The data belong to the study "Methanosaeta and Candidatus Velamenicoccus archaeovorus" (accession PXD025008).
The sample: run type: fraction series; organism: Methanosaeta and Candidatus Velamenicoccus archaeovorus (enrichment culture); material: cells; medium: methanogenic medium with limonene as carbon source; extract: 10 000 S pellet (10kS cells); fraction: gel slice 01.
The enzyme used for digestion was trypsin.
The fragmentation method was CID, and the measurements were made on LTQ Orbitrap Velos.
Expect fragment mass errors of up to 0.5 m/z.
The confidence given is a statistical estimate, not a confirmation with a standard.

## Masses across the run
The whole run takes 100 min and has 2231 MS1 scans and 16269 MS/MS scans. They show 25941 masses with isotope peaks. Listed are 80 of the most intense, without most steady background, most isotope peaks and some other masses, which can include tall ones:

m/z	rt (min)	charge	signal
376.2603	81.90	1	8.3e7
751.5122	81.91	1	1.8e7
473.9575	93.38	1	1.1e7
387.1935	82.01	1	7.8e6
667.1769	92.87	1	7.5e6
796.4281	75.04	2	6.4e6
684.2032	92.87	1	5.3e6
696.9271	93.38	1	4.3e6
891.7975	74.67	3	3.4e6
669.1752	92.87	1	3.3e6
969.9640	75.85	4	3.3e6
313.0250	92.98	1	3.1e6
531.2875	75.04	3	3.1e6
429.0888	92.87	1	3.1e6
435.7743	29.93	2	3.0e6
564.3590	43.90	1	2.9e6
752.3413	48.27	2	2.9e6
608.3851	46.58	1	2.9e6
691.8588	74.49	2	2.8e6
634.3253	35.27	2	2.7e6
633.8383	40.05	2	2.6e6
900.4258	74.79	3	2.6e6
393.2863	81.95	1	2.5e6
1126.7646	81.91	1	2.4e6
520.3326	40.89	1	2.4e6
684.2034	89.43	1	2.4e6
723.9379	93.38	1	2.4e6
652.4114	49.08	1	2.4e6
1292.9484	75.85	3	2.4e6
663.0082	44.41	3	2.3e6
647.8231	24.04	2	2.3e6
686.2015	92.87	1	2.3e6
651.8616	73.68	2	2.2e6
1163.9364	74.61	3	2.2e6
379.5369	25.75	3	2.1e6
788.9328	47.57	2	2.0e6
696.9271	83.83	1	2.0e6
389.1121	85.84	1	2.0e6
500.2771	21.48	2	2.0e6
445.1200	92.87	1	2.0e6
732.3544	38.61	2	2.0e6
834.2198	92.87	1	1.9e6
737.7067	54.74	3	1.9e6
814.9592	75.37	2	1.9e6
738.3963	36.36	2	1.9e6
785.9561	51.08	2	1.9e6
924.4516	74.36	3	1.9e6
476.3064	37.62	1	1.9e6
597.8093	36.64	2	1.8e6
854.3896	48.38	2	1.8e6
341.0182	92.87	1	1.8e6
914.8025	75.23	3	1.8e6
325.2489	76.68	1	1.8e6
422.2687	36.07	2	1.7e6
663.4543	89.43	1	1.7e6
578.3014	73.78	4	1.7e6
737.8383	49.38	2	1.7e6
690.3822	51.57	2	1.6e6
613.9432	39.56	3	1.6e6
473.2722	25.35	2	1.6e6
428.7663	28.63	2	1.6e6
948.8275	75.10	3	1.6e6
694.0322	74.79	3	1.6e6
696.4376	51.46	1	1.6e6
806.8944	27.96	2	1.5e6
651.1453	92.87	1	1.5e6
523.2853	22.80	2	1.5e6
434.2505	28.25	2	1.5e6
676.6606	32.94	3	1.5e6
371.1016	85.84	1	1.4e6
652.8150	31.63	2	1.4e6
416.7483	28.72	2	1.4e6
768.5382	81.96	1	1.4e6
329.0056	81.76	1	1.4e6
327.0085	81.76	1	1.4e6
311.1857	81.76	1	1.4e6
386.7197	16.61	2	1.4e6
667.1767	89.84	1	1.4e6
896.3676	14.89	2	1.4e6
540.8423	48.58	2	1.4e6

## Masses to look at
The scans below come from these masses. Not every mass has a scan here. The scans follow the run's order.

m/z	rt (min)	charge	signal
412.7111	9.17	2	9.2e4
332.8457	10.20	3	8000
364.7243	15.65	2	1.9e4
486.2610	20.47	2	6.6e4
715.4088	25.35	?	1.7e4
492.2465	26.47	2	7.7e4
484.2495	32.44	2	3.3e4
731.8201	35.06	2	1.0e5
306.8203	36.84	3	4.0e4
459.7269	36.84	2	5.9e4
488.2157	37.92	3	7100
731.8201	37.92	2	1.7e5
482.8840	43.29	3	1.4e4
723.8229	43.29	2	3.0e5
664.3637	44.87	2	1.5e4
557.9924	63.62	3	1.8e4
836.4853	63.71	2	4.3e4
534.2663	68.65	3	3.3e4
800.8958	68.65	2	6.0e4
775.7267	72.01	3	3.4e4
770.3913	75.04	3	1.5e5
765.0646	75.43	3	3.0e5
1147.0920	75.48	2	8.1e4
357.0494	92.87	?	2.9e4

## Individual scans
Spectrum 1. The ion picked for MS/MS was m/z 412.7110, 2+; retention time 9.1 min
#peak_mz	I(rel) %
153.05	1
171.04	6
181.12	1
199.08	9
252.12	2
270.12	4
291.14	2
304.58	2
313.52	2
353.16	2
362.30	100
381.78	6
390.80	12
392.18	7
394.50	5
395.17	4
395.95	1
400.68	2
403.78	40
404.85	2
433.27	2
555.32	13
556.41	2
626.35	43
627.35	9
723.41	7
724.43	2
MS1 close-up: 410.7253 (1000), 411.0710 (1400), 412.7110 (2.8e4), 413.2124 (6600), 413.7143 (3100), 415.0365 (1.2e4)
Labelled peaks: 291.14 -> y3 +GSK; 392.18 -> y4 +T; 555.32 -> y5 +Y; 626.35 -> y6 +A; 723.41 -> y7 +P; 362.30 -> y7 2+; 199.08 -> b2 +TP; 270.12 -> b3 +A; 181.12 -> b2-H2O; 252.12 -> b3-H2O; 171.04 -> a2; 403.78 -> p-H2O 2+; 556.41 -> y5 M+1; 627.35 -> y6 M+1; 724.43 -> y7 M+1
Proposed peptide: TPAYTGSK
Reliability: firm, 99%
Alternative assignments: -

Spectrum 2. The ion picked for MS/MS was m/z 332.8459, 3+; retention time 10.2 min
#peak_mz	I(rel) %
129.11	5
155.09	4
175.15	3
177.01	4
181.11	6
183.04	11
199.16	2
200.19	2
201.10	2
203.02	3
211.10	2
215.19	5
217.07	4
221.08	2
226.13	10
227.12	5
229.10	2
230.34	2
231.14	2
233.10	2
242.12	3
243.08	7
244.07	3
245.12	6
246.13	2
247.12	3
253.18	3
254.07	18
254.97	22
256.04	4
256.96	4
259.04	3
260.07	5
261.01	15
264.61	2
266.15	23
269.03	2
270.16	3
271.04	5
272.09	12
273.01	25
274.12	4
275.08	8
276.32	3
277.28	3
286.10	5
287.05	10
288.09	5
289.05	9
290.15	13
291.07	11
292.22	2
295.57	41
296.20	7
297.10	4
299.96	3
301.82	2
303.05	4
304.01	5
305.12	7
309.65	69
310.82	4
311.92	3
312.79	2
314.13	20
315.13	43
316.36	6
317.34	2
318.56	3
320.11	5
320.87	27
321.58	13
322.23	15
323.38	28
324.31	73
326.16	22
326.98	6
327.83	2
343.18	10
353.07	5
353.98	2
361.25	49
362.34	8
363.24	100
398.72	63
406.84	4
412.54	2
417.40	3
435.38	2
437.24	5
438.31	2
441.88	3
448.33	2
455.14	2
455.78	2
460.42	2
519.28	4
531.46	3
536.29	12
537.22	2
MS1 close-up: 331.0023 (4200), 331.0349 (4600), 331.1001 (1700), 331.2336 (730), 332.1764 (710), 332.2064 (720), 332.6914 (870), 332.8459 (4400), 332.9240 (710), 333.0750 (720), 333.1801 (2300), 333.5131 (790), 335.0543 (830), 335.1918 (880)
Labelled peaks: 175.15 -> y1 +R; 361.25 -> y3 +SV; 363.24 -> y7 2+; 398.72 -> y8 2+ +A; 290.15 -> y9 3+ +A; 201.10 -> b2 +EA; 272.09 -> b3 +A; 343.18 -> y3-H2O; 183.04 -> b2-H2O; 254.07 -> b3-H2O; 309.65 -> b7-H2O 2+; 266.15 -> y5 2+ or y8 3+
Proposed peptide: EAAGHAVSVR
Reliability: good, 95%
Alternative assignments: -

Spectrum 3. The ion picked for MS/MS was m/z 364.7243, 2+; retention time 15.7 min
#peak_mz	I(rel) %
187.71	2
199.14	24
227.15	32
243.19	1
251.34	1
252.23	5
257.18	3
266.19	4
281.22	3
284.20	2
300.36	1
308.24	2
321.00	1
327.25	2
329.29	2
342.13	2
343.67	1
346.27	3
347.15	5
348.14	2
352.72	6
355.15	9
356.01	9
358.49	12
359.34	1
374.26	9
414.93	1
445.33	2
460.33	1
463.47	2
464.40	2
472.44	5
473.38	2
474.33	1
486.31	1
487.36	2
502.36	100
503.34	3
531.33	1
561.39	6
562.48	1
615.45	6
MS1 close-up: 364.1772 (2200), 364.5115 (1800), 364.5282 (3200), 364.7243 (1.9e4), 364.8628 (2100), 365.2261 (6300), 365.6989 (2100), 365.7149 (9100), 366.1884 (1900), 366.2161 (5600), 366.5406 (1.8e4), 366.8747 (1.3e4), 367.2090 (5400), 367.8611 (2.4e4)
Labelled peaks: 374.26 -> y4; 445.33 -> y5 +A; 502.36 -> y6 +G; 615.45 -> y7 +L; 227.15 -> b2 +IL; 355.15 -> b4 +GA; 266.19 -> b3-H2O; 199.14 -> a2; 503.34 -> y6 M+1
Proposed peptide: ILGAGAAR
Reliability: good, 95%
Alternative assignments: -

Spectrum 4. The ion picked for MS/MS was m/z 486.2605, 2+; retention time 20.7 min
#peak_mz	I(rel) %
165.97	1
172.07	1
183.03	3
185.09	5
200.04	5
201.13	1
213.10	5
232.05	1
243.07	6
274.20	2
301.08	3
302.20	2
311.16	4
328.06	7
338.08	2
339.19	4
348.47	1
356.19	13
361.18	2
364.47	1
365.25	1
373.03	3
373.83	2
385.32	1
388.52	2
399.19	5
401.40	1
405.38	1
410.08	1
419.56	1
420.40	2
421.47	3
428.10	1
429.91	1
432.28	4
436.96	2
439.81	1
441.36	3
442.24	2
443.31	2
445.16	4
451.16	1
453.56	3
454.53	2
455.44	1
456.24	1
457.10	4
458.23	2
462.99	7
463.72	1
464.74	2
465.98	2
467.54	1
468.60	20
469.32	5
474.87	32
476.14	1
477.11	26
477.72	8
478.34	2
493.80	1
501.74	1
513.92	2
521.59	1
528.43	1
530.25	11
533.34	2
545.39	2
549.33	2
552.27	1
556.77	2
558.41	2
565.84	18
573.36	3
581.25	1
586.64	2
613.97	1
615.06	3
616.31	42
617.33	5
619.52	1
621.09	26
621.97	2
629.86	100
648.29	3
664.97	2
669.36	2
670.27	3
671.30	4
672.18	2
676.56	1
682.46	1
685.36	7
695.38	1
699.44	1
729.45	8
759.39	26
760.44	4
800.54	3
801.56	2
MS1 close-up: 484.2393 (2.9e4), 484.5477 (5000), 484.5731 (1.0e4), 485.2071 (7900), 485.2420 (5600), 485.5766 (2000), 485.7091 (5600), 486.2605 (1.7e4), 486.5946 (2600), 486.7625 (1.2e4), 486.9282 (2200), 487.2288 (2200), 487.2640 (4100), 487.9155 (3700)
Labelled peaks: none
Proposed peptide: no confident match

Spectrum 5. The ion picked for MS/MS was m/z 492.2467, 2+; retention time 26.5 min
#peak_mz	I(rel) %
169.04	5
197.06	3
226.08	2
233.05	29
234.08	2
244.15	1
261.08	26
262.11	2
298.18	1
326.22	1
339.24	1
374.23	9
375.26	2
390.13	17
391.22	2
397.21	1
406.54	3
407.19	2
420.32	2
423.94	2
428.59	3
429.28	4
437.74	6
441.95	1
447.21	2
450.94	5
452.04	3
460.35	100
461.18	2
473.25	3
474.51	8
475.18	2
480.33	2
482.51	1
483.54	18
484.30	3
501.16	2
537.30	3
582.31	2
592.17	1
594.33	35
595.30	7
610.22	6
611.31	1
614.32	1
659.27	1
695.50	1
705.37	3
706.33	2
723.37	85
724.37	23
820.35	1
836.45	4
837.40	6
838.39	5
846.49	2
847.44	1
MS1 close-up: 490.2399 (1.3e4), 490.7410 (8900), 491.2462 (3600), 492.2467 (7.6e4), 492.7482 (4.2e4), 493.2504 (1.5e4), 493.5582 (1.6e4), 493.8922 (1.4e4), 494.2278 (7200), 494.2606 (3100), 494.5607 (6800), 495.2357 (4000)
Labelled peaks: 374.23 -> y3 +LNK; 537.30 -> y4 +Y; 594.33 -> y5 +G; 723.37 -> y6 +E; 836.45 -> y7 +I; 390.13 -> b3 +M(+15.99)IE; 447.21 -> b4 +G; 610.22 -> b5 +Y; 837.40 -> b7 +LN; 429.28 -> b4-H2O; 233.05 -> a2; 582.31 -> a5; 261.08 -> b2 or y2; 483.54 -> p-H2O 2+; 375.26 -> y3 M+1; 391.22 -> b3 M+1; 595.30 -> y5 M+1; 611.31 -> b5 M+1; 724.37 -> y6 M+1
Proposed peptide: M(+15.99)IEGYLNK
Reliability: firm, 99%
Alternative assignments: -

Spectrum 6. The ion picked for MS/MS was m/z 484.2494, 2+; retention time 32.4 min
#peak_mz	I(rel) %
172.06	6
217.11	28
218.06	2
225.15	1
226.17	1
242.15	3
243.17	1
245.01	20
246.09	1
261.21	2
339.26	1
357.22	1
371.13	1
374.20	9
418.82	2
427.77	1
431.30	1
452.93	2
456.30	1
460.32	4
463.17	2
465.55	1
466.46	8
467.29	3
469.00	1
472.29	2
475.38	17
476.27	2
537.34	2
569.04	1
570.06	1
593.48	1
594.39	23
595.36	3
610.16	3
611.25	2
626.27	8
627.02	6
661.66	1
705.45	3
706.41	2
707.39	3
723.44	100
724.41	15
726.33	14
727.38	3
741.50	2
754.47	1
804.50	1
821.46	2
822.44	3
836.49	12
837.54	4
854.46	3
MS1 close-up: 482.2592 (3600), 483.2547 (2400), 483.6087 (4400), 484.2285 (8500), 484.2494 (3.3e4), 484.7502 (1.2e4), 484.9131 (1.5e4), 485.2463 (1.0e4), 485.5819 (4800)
Compared with scan 5, this peptide measures about 15.99 Da lighter. The peaks in common include that scan's y4, y5, y6 and y7.
Labelled peaks: 537.34 -> y4; 594.39 -> y5 +G; 723.44 -> y6 +E; 836.49 -> y7 +I; 418.82 -> y7 2+; 245.01 -> b2 +MI; 707.39 -> b6; 705.45 -> y6-H2O; 217.11 -> a2; 374.20 -> b3 or y3; 475.38 -> p-H2O 2+; 595.36 -> y5 M+1; 724.41 -> y6 M+1; 837.54 -> y7 M+1
Proposed peptide: MIEGYLNK
Reliability: firm, 99%
Alternative assignments: -

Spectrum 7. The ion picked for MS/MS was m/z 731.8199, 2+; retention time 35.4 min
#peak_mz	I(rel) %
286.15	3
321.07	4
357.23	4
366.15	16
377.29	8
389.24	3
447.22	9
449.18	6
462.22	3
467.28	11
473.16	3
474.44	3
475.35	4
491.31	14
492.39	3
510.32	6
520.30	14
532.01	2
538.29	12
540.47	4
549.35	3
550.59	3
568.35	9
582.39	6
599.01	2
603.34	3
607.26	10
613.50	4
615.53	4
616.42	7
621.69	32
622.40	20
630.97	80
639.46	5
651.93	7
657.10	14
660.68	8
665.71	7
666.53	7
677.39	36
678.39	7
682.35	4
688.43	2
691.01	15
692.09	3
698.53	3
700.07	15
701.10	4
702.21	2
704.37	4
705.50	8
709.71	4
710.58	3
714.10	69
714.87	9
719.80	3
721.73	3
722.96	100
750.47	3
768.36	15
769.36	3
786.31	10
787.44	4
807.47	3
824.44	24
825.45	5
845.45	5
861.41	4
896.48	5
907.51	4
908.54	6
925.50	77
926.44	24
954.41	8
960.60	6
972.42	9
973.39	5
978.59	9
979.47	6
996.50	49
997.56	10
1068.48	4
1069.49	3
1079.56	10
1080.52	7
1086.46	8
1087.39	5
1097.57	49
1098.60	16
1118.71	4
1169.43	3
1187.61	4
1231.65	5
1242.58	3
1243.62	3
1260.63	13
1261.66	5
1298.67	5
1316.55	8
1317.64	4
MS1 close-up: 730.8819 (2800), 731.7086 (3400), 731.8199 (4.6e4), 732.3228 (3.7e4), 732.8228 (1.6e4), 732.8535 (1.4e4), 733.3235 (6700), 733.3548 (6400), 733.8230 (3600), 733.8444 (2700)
Labelled peaks: 377.29 -> y3 +TEK; 491.31 -> y4 +N; 677.39 -> y5 +W; 824.44 -> y6 +M(+15.99); 925.50 -> y7 +T; 996.50 -> y8 +A; 1097.57 -> y9 +T; 549.35 -> y9 2+; 1260.63 -> y10 +Y; 630.97 -> y10 2+; 366.15 -> b3 +MAY; 467.28 -> b4 +T; 538.29 -> b5 +A; 639.46 -> b6 +T; 786.31 -> b7 +M(+15.99); 972.42 -> b8 +W; 1086.46 -> b9 +N; 1187.61 -> b10 +T; 1316.55 -> b11 +E; 807.47 -> y6-NH3; 907.51 -> y7-H2O; 978.59 -> y8-H2O; 1079.56 -> y9-H2O; 1242.58 -> y10-H2O; 449.18 -> b4-H2O; 520.30 -> b5-H2O; 768.36 -> b7-H2O; 954.41 -> b8-H2O; 1068.48 -> b9-H2O; 1298.67 -> b11-H2O; 510.32 -> a5; 722.96 -> p-H2O 2+; 492.39 -> y4 M+1; 678.39 -> y5 M+1; 769.36 -> b7-H2O M+1; 787.44 -> b7 M+1; 825.45 -> y6 M+1; 926.44 -> y7 M+1; 973.39 -> b8 M+1; 997.56 -> y8 M+1; 1087.39 -> b9 M+1; 1098.60 -> y9 M+1; 1261.66 -> y10 M+1; 1317.64 -> b11 M+1
Proposed peptide: MAYTATM(+15.99)WNTEK
Reliability: firm, 99%
Alternative assignments: -

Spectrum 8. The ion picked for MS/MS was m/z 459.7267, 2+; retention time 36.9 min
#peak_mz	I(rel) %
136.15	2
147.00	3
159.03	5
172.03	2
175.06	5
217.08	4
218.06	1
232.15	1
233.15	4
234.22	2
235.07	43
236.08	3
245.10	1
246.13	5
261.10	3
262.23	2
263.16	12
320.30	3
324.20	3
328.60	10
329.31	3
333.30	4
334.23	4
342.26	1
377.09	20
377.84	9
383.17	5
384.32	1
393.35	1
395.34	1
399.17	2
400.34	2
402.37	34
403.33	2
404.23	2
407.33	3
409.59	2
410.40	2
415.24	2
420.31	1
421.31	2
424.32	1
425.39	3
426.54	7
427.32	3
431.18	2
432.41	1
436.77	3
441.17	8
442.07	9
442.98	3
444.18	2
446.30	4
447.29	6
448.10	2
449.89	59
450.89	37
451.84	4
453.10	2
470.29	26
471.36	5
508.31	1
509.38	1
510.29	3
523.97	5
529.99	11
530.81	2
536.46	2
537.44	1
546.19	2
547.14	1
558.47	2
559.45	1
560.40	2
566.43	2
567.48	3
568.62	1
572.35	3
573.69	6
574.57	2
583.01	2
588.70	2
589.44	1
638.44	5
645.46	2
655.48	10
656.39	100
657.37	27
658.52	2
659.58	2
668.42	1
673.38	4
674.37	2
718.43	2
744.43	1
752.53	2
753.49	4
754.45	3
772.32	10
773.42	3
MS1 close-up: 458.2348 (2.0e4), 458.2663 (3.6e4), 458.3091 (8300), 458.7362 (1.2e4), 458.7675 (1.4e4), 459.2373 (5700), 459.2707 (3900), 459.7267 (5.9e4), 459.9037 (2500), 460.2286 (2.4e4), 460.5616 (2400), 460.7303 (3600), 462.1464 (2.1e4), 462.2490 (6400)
Labelled peaks: 383.17 -> y3 +HVK; 470.29 -> y4 +S; 656.39 -> y5 +W; 328.60 -> y5 2+; 402.37 -> y6 2+ +F; 263.16 -> b2 +DF; 673.38 -> b5 +WSH; 772.32 -> b6 +V; 638.44 -> y5-H2O; 235.07 -> a2; 159.03 -> W immonium; 384.32 -> y3 M+1; 471.36 -> y4 M+1; 657.37 -> y5 M+1; 674.37 -> b5 M+1; 773.42 -> b6 M+1
Proposed peptide: DFWSHVK
Reliability: firm, 99%
Alternative assignments: -

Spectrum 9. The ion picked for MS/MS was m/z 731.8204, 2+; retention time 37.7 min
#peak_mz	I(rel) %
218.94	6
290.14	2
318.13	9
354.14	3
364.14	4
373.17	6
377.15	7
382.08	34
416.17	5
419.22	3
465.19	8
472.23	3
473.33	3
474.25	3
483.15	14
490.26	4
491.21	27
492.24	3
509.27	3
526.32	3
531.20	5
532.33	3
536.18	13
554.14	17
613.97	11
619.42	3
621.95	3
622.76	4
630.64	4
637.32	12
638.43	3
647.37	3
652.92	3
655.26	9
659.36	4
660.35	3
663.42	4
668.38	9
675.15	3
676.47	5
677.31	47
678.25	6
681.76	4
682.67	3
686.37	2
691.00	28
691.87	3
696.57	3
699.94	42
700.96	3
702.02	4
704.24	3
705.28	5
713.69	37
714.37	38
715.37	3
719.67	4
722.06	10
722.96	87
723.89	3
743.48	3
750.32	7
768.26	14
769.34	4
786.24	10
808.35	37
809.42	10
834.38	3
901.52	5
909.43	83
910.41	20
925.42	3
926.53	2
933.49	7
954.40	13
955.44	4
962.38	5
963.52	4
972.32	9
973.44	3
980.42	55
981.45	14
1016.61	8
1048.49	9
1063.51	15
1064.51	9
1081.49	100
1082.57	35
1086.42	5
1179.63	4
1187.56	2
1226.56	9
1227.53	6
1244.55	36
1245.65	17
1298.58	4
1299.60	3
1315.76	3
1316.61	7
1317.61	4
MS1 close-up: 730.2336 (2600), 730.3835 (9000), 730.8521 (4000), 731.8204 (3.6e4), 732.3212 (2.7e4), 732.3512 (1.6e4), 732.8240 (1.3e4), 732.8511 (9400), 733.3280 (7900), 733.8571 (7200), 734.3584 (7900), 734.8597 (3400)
The same precursor as scan 7, but 2 min later. A modification may sit on another residue here, which would move the fragments between the two sites. Shared peaks include scan 7's b7, b8, b9, b10, b11, y3, y4 and y5.
Labelled peaks: 377.15 -> y3 +TEK; 491.21 -> y4 +N; 677.31 -> y5 +W; 808.35 -> y6 +M; 909.43 -> y7 +T; 980.42 -> y8 +A; 1081.49 -> y9 +T; 1244.55 -> y10 +Y; 622.76 -> y10 2+; 382.08 -> b3 +M(+15.99)AY; 483.15 -> b4 +T; 554.14 -> b5 +A; 655.26 -> b6 +T; 786.24 -> b7 +M; 972.32 -> b8 +W; 1086.42 -> b9 +N; 1187.56 -> b10 +T; 1316.61 -> b11 +E; 474.25 -> y4-NH3; 659.36 -> y5-H2O; 962.38 -> y8-H2O; 1063.51 -> y9-H2O; 1226.56 -> y10-H2O; 613.97 -> y10-H2O 2+; 364.14 -> b3-H2O; 465.19 -> b4-H2O; 536.18 -> b5-H2O; 637.32 -> b6-H2O; 768.26 -> b7-H2O; 954.40 -> b8-H2O; 354.14 -> a3; 722.96 -> p-H2O 2+; 492.24 -> y4 M+1; 638.43 -> b6-H2O M+1; 678.25 -> y5 M+1; 769.34 -> b7-H2O M+1; 809.42 -> y6 M+1; 910.41 -> y7 M+1; 955.44 -> b8-H2O M+1; 973.44 -> b8 M+1; 981.45 -> y8 M+1; 1064.51 -> y9-H2O M+1; 1082.57 -> y9 M+1; 1245.65 -> y10 M+1; 1317.61 -> b11 M+1
Proposed peptide: M(+15.99)AYTATMWNTEK
Reliability: firm, 99%
Alternative assignments: -

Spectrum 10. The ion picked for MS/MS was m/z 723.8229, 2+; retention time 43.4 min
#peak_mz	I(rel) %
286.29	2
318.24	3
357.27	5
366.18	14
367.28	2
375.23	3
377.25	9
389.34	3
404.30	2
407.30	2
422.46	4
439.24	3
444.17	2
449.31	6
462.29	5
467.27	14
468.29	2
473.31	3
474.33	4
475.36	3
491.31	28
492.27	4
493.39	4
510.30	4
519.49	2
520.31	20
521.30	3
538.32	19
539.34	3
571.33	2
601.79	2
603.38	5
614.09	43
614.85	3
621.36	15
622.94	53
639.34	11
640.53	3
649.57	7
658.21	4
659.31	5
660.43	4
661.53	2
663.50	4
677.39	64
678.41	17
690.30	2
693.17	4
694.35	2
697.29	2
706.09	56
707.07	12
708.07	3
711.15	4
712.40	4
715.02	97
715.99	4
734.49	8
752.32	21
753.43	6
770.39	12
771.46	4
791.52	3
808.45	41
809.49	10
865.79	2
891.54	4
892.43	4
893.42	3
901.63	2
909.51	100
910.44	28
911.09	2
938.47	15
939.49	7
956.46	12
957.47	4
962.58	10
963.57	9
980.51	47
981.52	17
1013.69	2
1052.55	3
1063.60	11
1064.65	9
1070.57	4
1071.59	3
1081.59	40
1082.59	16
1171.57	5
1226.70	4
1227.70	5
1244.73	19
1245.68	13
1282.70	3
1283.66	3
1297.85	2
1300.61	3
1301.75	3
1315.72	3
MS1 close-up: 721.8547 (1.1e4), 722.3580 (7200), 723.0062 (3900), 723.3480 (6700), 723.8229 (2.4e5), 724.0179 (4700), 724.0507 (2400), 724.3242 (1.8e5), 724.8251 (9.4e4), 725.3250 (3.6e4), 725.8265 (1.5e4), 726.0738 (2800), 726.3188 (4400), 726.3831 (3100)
Against scan 7, this peptide measures about 15.99 Da lighter. Recurring here: scan 7's b3, b4, b5, b6, y3, y4 and y5. Moved by the same mass: that scan's b7 to 770.39, b8 to 956.46, b9 to 1070.57, b10 to 1171.57, b11 to 1300.61.
Labelled peaks: 377.25 -> y3 +TEK; 491.31 -> y4 +N; 677.39 -> y5 +W; 808.45 -> y6 +M; 909.51 -> y7 +T; 980.51 -> y8 +A; 1081.59 -> y9 +T; 1244.73 -> y10 +Y; 622.94 -> y10 2+; 1315.72 -> y11 +A; 366.18 -> b3 +MAY; 467.27 -> b4 +T; 538.32 -> b5 +A; 639.34 -> b6 +T; 770.39 -> b7 +M; 956.46 -> b8 +W; 1070.57 -> b9 +N; 1171.57 -> b10 +T; 1300.61 -> b11 +E; 473.31 -> y4-H2O; 474.33 -> y4-NH3; 891.54 -> y7-H2O; 962.58 -> y8-H2O; 1063.60 -> y9-H2O; 1226.70 -> y10-H2O; 1227.70 -> y10-NH3; 614.09 -> y10-H2O 2+; 449.31 -> b4-H2O; 520.31 -> b5-H2O; 621.36 -> b6-H2O; 752.32 -> b7-H2O; 938.47 -> b8-H2O; 1052.55 -> b9-H2O; 1283.66 -> b11-NH3; 439.24 -> a4; 510.30 -> a5; 715.02 -> p-H2O 2+; 367.28 -> b3 M+1; 468.29 -> b4 M+1; 492.27 -> y4 M+1; 539.34 -> b5 M+1; 640.53 -> b6 M+1; 678.41 -> y5 M+1; 753.43 -> b7-H2O M+1; 771.46 -> b7 M+1; 809.49 -> y6 M+1; 910.44 -> y7 M+1; 939.49 -> b8-H2O M+1; 957.47 -> b8 M+1; 981.52 -> y8 M+1; 1064.65 -> y9-H2O M+1; 1071.59 -> b9 M+1; 1082.59 -> y9 M+1; 1245.68 -> y10 M+1
Proposed peptide: MAYTATMWNTEK
Reliability: firm, 99%
Alternative assignments: -

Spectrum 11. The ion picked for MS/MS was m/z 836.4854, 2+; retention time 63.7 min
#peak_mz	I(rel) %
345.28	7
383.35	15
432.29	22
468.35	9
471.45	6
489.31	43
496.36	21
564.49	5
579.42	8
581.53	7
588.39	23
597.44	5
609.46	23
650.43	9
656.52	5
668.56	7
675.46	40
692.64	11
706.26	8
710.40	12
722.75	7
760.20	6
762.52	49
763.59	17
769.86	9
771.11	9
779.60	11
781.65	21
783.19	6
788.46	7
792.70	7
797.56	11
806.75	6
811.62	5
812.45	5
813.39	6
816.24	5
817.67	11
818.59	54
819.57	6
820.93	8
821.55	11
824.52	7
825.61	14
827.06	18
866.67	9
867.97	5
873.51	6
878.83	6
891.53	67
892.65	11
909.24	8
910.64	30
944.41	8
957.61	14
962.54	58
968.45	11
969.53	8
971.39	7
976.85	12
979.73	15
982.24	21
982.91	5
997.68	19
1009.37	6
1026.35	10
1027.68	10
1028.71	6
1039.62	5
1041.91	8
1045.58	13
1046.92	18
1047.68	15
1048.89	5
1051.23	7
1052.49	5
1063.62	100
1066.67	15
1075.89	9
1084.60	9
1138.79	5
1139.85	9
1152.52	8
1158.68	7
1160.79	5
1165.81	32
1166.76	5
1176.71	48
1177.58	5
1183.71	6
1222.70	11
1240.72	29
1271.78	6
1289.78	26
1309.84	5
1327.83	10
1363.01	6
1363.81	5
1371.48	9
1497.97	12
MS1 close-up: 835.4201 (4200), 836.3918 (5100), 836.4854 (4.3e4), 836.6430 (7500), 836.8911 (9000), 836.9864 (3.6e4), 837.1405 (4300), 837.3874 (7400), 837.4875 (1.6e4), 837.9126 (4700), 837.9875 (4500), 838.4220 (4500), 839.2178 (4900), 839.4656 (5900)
Labelled peaks: 345.28 -> y3 +GLR; 432.29 -> y4 +S; 489.31 -> y5 +G; 588.39 -> y6 +V; 675.46 -> y7 +S; 762.52 -> y8 +S; 891.53 -> y9 +E; 962.54 -> y10 +A; 1063.62 -> y11 +T; 1176.71 -> y12 +I; 1289.78 -> y13 +L; 383.35 -> b4; 496.36 -> b5 +L; 609.46 -> b6 +I; 781.65 -> b8 +TA; 910.64 -> b9 +E; 997.68 -> b10 +S; 1084.60 -> b11 +S; 1183.71 -> b12 +V; 1240.72 -> b13 +G; 1327.83 -> b14 +S; 1497.97 -> b16 +GL; 873.51 -> y9-H2O; 1045.58 -> y11-H2O; 1158.68 -> y12-H2O; 1271.78 -> y13-H2O; 692.64 -> b7-H2O; 979.73 -> b10-H2O; 1066.67 -> b11-H2O; 1165.81 -> b12-H2O; 1222.70 -> b13-H2O; 1309.84 -> b14-H2O; 468.35 -> a5; 581.53 -> a6; 1177.58 -> y12 M+1
Proposed peptide: IGLVLITAESSVGSGLR
Reliability: firm, 99%
Alternative assignments: -

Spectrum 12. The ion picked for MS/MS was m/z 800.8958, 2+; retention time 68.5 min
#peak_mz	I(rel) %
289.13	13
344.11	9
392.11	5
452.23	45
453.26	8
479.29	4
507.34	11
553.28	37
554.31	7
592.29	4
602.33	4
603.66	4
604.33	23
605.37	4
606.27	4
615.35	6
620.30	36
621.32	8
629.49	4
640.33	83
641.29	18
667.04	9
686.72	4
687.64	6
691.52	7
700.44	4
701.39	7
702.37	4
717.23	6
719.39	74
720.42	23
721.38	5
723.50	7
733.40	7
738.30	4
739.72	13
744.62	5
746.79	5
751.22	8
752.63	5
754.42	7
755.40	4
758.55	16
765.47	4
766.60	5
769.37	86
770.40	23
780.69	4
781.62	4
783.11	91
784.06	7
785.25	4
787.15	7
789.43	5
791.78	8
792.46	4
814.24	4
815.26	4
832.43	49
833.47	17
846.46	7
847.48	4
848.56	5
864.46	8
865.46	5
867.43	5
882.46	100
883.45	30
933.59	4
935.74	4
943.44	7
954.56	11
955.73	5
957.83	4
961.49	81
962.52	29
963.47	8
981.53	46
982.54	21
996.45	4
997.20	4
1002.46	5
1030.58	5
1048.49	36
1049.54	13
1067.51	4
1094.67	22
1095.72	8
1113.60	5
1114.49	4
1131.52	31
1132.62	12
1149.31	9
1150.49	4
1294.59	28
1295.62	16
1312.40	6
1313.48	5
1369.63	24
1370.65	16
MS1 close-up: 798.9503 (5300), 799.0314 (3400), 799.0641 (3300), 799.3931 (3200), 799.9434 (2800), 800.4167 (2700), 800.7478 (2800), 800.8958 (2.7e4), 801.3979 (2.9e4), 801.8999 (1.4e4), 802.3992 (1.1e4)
Labelled peaks: 289.13 -> y3 +GGR; 452.23 -> y4 +Y; 553.28 -> y5 +T; 640.33 -> y6 +S; 769.37 -> y7 +E; 882.46 -> y8 +L; 981.53 -> y9 +V; 1094.67 -> y10 +L; 344.11 -> b3 +DLD; 507.34 -> b4 +Y; 620.30 -> b5 +L; 719.39 -> b6 +V; 832.43 -> b7 +L; 961.49 -> b8 +E; 1048.49 -> b9 +S; 1369.63 -> b12 +TYG; 864.46 -> y8-H2O; 602.33 -> b5-H2O; 701.39 -> b6-H2O; 943.44 -> b8-H2O; 1030.58 -> b9-H2O; 1131.52 -> b10-H2O; 1294.59 -> b11-H2O; 479.29 -> a4; 592.29 -> a5; 453.26 -> y4 M+1; 554.31 -> y5 M+1; 621.32 -> b5 M+1; 641.29 -> y6 M+1; 720.42 -> b6 M+1; 770.40 -> y7 M+1; 833.47 -> b7 M+1; 883.45 -> y8 M+1; 962.52 -> b8 M+1; 982.54 -> y9 M+1; 1049.54 -> b9 M+1; 1095.72 -> y10 M+1; 1132.62 -> b10-H2O M+1; 1295.62 -> b11-H2O M+1; 1370.65 -> b12 M+1
Proposed peptide: DLDYLVLESTYGGR
Reliability: firm, 99%
Alternative assignments: -

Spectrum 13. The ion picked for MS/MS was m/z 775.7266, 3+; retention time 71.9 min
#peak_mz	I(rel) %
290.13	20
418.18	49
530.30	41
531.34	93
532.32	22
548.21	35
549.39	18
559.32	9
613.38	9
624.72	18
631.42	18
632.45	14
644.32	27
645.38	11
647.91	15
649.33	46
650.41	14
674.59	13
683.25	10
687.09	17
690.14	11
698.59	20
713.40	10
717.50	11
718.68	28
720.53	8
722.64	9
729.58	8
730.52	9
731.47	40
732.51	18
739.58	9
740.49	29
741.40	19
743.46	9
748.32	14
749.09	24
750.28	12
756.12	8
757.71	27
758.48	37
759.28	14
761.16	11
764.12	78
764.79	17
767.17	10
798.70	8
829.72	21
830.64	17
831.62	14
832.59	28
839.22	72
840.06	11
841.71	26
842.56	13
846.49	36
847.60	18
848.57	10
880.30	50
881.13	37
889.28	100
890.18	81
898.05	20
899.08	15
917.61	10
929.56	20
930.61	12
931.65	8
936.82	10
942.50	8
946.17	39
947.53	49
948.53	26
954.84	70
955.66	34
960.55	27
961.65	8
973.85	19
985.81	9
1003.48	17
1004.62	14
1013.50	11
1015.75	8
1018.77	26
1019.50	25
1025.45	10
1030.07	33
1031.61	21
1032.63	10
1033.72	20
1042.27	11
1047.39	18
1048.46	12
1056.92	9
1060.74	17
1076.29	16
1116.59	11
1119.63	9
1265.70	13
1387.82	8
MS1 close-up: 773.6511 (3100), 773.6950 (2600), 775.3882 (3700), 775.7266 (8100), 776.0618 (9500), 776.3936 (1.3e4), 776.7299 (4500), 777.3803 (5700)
Labelled peaks: 290.13 -> y2 +DR; 418.18 -> y3 +Q; 531.34 -> y4 +L; 644.32 -> y5 +L; 731.47 -> y6 +S; 846.49 -> y7 +D; 947.53 -> y8 +T; 1060.74 -> y9 +L; 647.91 -> y11 2+ +SM(+15.99); 839.22 -> y15 2+; 548.21 -> b5; 649.33 -> b6 +T; 960.55 -> b9 +PTL; 1031.61 -> b10 +A; 1265.70 -> b12 +SM(+15.99); 690.14 -> b13 2+ +L; 841.71 -> b16 2+ +TDS; 898.05 -> b17 2+ +L; 954.84 -> b18 2+ +L; 1018.77 -> b19 2+ +Q; 1076.29 -> b20 2+ +D; 713.40 -> y6-H2O; 530.30 -> b5-H2O; 942.50 -> b9-H2O; 832.59 -> b16-H2O 2+; 889.28 -> y16 2+ or b17-H2O 2+; 532.32 -> y4 M+1; 645.38 -> y5 M+1; 650.41 -> b6 M+1; 732.51 -> y6 M+1; 847.60 -> y7 M+1; 948.53 -> y8 M+1; 961.65 -> b9 M+1; 1032.63 -> b10 M+1
Proposed peptide: LTM(+15.99)SVTPTLASM(+15.99)LTDSLLQDR
Reliability: firm, 99%
Alternative assignments: -

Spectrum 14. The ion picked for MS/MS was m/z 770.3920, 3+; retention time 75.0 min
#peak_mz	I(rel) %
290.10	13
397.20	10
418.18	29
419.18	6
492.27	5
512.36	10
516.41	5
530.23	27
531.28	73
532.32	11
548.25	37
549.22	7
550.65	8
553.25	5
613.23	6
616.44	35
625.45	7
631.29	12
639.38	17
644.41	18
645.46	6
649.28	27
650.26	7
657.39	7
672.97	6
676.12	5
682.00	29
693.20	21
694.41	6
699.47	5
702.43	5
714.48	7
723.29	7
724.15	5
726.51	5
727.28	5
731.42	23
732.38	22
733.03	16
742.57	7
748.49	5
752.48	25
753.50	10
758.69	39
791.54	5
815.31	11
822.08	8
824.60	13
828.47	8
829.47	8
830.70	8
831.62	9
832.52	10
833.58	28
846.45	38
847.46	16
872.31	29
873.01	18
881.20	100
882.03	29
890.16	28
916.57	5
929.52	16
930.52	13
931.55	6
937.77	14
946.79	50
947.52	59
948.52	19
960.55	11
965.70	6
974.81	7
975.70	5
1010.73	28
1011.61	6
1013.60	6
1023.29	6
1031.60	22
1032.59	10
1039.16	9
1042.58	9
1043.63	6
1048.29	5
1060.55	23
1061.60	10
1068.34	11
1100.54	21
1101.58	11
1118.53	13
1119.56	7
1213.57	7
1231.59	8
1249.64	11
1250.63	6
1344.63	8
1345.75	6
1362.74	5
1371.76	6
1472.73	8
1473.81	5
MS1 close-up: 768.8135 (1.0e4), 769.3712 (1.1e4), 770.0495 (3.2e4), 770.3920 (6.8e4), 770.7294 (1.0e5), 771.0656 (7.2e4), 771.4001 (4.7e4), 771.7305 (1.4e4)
Compared with scan 13, this peptide measures about 16.00 Da lighter. Recurring here: scan 13's y2, y3, y4, y5, y6, y7, y8 and y9. Moved by the same mass, divided by the ion's charge: scan 13's b12 to 1249.64, b13 2+ to 682.00, b16 2+ to 833.58, b17 2+ to 890.16, b18 2+ to 946.79.
Labelled peaks: 290.10 -> y2 +DR; 418.18 -> y3 +Q; 531.28 -> y4 +L; 644.41 -> y5 +L; 731.42 -> y6 +S; 846.45 -> y7 +D; 947.52 -> y8 +T; 1060.55 -> y9 +L; 548.25 -> b5; 649.28 -> b6 +T; 960.55 -> b9 +PTL; 1031.60 -> b10 +A; 516.41 -> b10 2+; 1118.53 -> b11 +S; 1249.64 -> b12 +M; 625.45 -> b12 2+; 1362.74 -> b13 +L; 682.00 -> b13 2+; 833.58 -> b16 2+ +TDS; 890.16 -> b17 2+ +L; 946.79 -> b18 2+ +L; 1010.73 -> b19 2+ +Q; 1068.34 -> b20 2+ +D; 828.47 -> y7-H2O; 929.52 -> y8-H2O; 1042.58 -> y9-H2O; 1039.16 -> y19-H2O 2+; 530.23 -> b5-H2O; 1013.60 -> b10-H2O; 1100.54 -> b11-H2O; 1231.59 -> b12-H2O; 616.44 -> b12-H2O 2+; 672.97 -> b13-H2O 2+; 824.60 -> b16-H2O 2+; 829.47 -> b8-H2O or y7-NH3; 881.20 -> b17-H2O 2+ or y16 2+; 419.18 -> y3 M+1; 532.32 -> y4 M+1; 549.22 -> b5 M+1; 645.46 -> y5 M+1; 650.26 -> b6 M+1; 948.52 -> y8 M+1; 1032.59 -> b10 M+1; 1061.60 -> y9 M+1; 1101.58 -> b11-H2O M+1; 1119.56 -> b11 M+1; 1250.63 -> b12 M+1
Proposed peptide: LTM(+15.99)SVTPTLASMLTDSLLQDR
Reliability: firm, 99%
Alternative assignments: -

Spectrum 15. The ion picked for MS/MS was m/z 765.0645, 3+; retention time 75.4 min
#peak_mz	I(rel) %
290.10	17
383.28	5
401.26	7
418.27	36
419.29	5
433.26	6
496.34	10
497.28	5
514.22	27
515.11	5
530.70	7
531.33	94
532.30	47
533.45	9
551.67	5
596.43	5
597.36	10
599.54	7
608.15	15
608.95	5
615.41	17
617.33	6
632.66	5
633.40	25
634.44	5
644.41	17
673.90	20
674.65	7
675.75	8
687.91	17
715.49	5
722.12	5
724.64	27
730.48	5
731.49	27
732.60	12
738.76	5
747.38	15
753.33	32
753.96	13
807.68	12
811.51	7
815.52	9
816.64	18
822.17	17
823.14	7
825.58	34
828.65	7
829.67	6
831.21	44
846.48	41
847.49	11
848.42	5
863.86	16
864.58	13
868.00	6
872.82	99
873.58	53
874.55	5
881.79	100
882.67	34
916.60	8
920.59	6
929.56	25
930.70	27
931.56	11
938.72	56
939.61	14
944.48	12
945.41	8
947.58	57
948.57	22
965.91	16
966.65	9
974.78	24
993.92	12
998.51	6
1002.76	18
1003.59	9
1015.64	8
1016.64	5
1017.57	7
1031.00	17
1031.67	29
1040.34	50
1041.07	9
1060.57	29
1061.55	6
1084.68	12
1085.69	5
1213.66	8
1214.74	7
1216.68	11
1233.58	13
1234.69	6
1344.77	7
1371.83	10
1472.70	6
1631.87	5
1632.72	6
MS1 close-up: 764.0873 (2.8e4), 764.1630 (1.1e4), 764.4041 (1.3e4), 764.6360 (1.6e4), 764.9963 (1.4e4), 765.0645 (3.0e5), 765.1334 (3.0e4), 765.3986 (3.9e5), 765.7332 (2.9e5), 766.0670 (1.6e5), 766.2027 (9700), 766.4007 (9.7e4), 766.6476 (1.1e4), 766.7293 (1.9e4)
Against scan 14, the neutral mass is about 15.98 Da lighter. Shared peaks include scan 14's y2, y3, y4, y5, y6, y7, y8 and y9. Moved by the same mass, divided by the ion's charge: scan 14's b6 to 633.40, b9 to 944.48, b10 to 1015.64, b12 to 1233.58, b12 2+ to 617.33.
Labelled peaks: 290.10 -> y2 +DR; 418.27 -> y3 +Q; 531.33 -> y4 +L; 644.41 -> y5 +L; 731.49 -> y6 +S; 846.48 -> y7 +D; 947.58 -> y8 +T; 1060.57 -> y9 +L; 596.43 -> y10 2+ +M; 675.75 -> y12 2+ +AS; 831.21 -> y15 2+ +PTL; 881.79 -> y16 2+ +T; 974.78 -> y18 2+ +SV; 1040.34 -> y19 2+ +M; 433.26 -> b4; 633.40 -> b6 +VT; 730.48 -> b7 +P; 944.48 -> b9 +TL; 1015.64 -> b10 +A; 1233.58 -> b12 +SM; 617.33 -> b12 2+; 673.90 -> b13 2+ +L; 724.64 -> b14 2+ +T; 825.58 -> b16 2+ +DS; 938.72 -> b18 2+ +LL; 1002.76 -> b19 2+ +Q; 401.26 -> y3-NH3; 822.17 -> y15-H2O 2+; 615.41 -> b6-H2O; 715.49 -> b14-H2O 2+; 1631.87 -> b16-H2O; 816.64 -> b16-H2O 2+; 916.60 -> a9; 514.22 -> b5-H2O or y4-NH3; 929.56 -> y8-H2O or b18-H2O 2+; 419.29 -> y3 M+1; 634.44 -> b6 M+1; 732.60 -> y6 M+1; 847.49 -> y7 M+1; 945.41 -> b9 M+1; 948.57 -> y8 M+1; 1016.64 -> b10 M+1; 1061.55 -> y9 M+1; 1234.69 -> b12 M+1; 1632.72 -> b16-H2O M+1
Proposed peptide: LTMSVTPTLASMLTDSLLQDR
Reliability: firm, 99%
Alternative assignments: -

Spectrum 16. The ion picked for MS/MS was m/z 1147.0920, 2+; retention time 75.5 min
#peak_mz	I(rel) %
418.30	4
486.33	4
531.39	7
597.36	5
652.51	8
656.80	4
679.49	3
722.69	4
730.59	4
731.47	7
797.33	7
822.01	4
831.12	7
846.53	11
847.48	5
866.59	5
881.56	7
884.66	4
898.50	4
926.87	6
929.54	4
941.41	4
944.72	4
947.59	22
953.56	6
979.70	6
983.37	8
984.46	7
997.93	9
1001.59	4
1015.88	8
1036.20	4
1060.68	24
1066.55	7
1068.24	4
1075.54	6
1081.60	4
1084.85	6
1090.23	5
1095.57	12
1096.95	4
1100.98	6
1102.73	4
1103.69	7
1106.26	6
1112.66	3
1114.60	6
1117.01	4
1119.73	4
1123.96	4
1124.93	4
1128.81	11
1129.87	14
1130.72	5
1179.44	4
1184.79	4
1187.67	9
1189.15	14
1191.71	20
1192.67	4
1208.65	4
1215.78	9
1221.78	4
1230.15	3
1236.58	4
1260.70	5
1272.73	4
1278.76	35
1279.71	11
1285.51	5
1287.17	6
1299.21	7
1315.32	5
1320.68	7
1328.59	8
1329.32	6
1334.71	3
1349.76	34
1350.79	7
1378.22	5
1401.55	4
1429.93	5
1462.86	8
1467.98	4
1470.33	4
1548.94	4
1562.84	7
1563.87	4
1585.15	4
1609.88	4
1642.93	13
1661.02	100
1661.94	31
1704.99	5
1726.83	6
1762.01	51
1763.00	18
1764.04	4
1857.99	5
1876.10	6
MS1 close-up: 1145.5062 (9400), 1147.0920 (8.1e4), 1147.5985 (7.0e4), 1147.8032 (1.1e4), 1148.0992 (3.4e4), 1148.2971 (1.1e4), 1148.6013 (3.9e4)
The same neutral mass as scan 15, in a different charge state and at about the same time. Recurring here: that scan's b9, y3, y4, y6, y7, y8, y9 and y16 2+.
Labelled peaks: 418.30 -> y3 +QDR; 531.39 -> y4 +L; 731.47 -> y6 +SL; 846.53 -> y7 +D; 947.59 -> y8 +T; 1060.68 -> y9 +L; 1191.71 -> y10 +M; 1278.76 -> y11 +S; 1349.76 -> y12 +A; 1462.86 -> y13 +L; 1661.02 -> y15 +PT; 1762.01 -> y16 +T; 881.56 -> y16 2+; 730.59 -> b7; 944.72 -> b9 +TL; 1102.73 -> b11 +AS; 1562.84 -> b15; 1763.00 -> b17 +SL; 1876.10 -> b18 +L; 929.54 -> y8-H2O; 1260.70 -> y11-H2O; 1642.93 -> y15-H2O; 1215.78 -> b12-H2O; 1429.93 -> b14-H2O; 1857.99 -> b18-H2O; 847.48 -> y7 M+1; 1192.67 -> y10 M+1; 1279.71 -> y11 M+1; 1350.79 -> y12 M+1; 1661.94 -> y15 M+1; 1764.04 -> b17 M+1
Proposed peptide: LTMSVTPTLASMLTDSLLQDR
Reliability: firm, 99%
Alternative assignments: -

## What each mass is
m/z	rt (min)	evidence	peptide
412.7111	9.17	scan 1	TPAYTGSK
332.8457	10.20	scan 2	EAAGHAVSVR
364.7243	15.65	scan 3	ILGAGAAR
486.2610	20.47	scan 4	unknown
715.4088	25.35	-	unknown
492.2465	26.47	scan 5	M(+15.99)IEGYLNK
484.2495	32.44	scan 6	MIEGYLNK
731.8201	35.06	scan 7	MAYTATM(+15.99)WNTEK
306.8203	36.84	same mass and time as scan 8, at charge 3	DFWSHVK
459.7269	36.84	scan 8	DFWSHVK
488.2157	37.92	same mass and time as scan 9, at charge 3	M(+15.99)AYTATMWNTEK
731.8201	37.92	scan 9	M(+15.99)AYTATMWNTEK
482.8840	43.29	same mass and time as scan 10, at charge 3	MAYTATMWNTEK
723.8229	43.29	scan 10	MAYTATMWNTEK
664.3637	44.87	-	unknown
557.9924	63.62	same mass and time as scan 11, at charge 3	IGLVLITAESSVGSGLR
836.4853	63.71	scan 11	IGLVLITAESSVGSGLR
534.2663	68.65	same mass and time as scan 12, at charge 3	DLDYLVLESTYGGR
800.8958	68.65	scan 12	DLDYLVLESTYGGR
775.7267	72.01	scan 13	LTM(+15.99)SVTPTLASM(+15.99)LTDSLLQDR
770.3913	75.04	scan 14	LTM(+15.99)SVTPTLASMLTDSLLQDR
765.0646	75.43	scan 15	LTMSVTPTLASMLTDSLLQDR
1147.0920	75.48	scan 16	LTMSVTPTLASMLTDSLLQDR
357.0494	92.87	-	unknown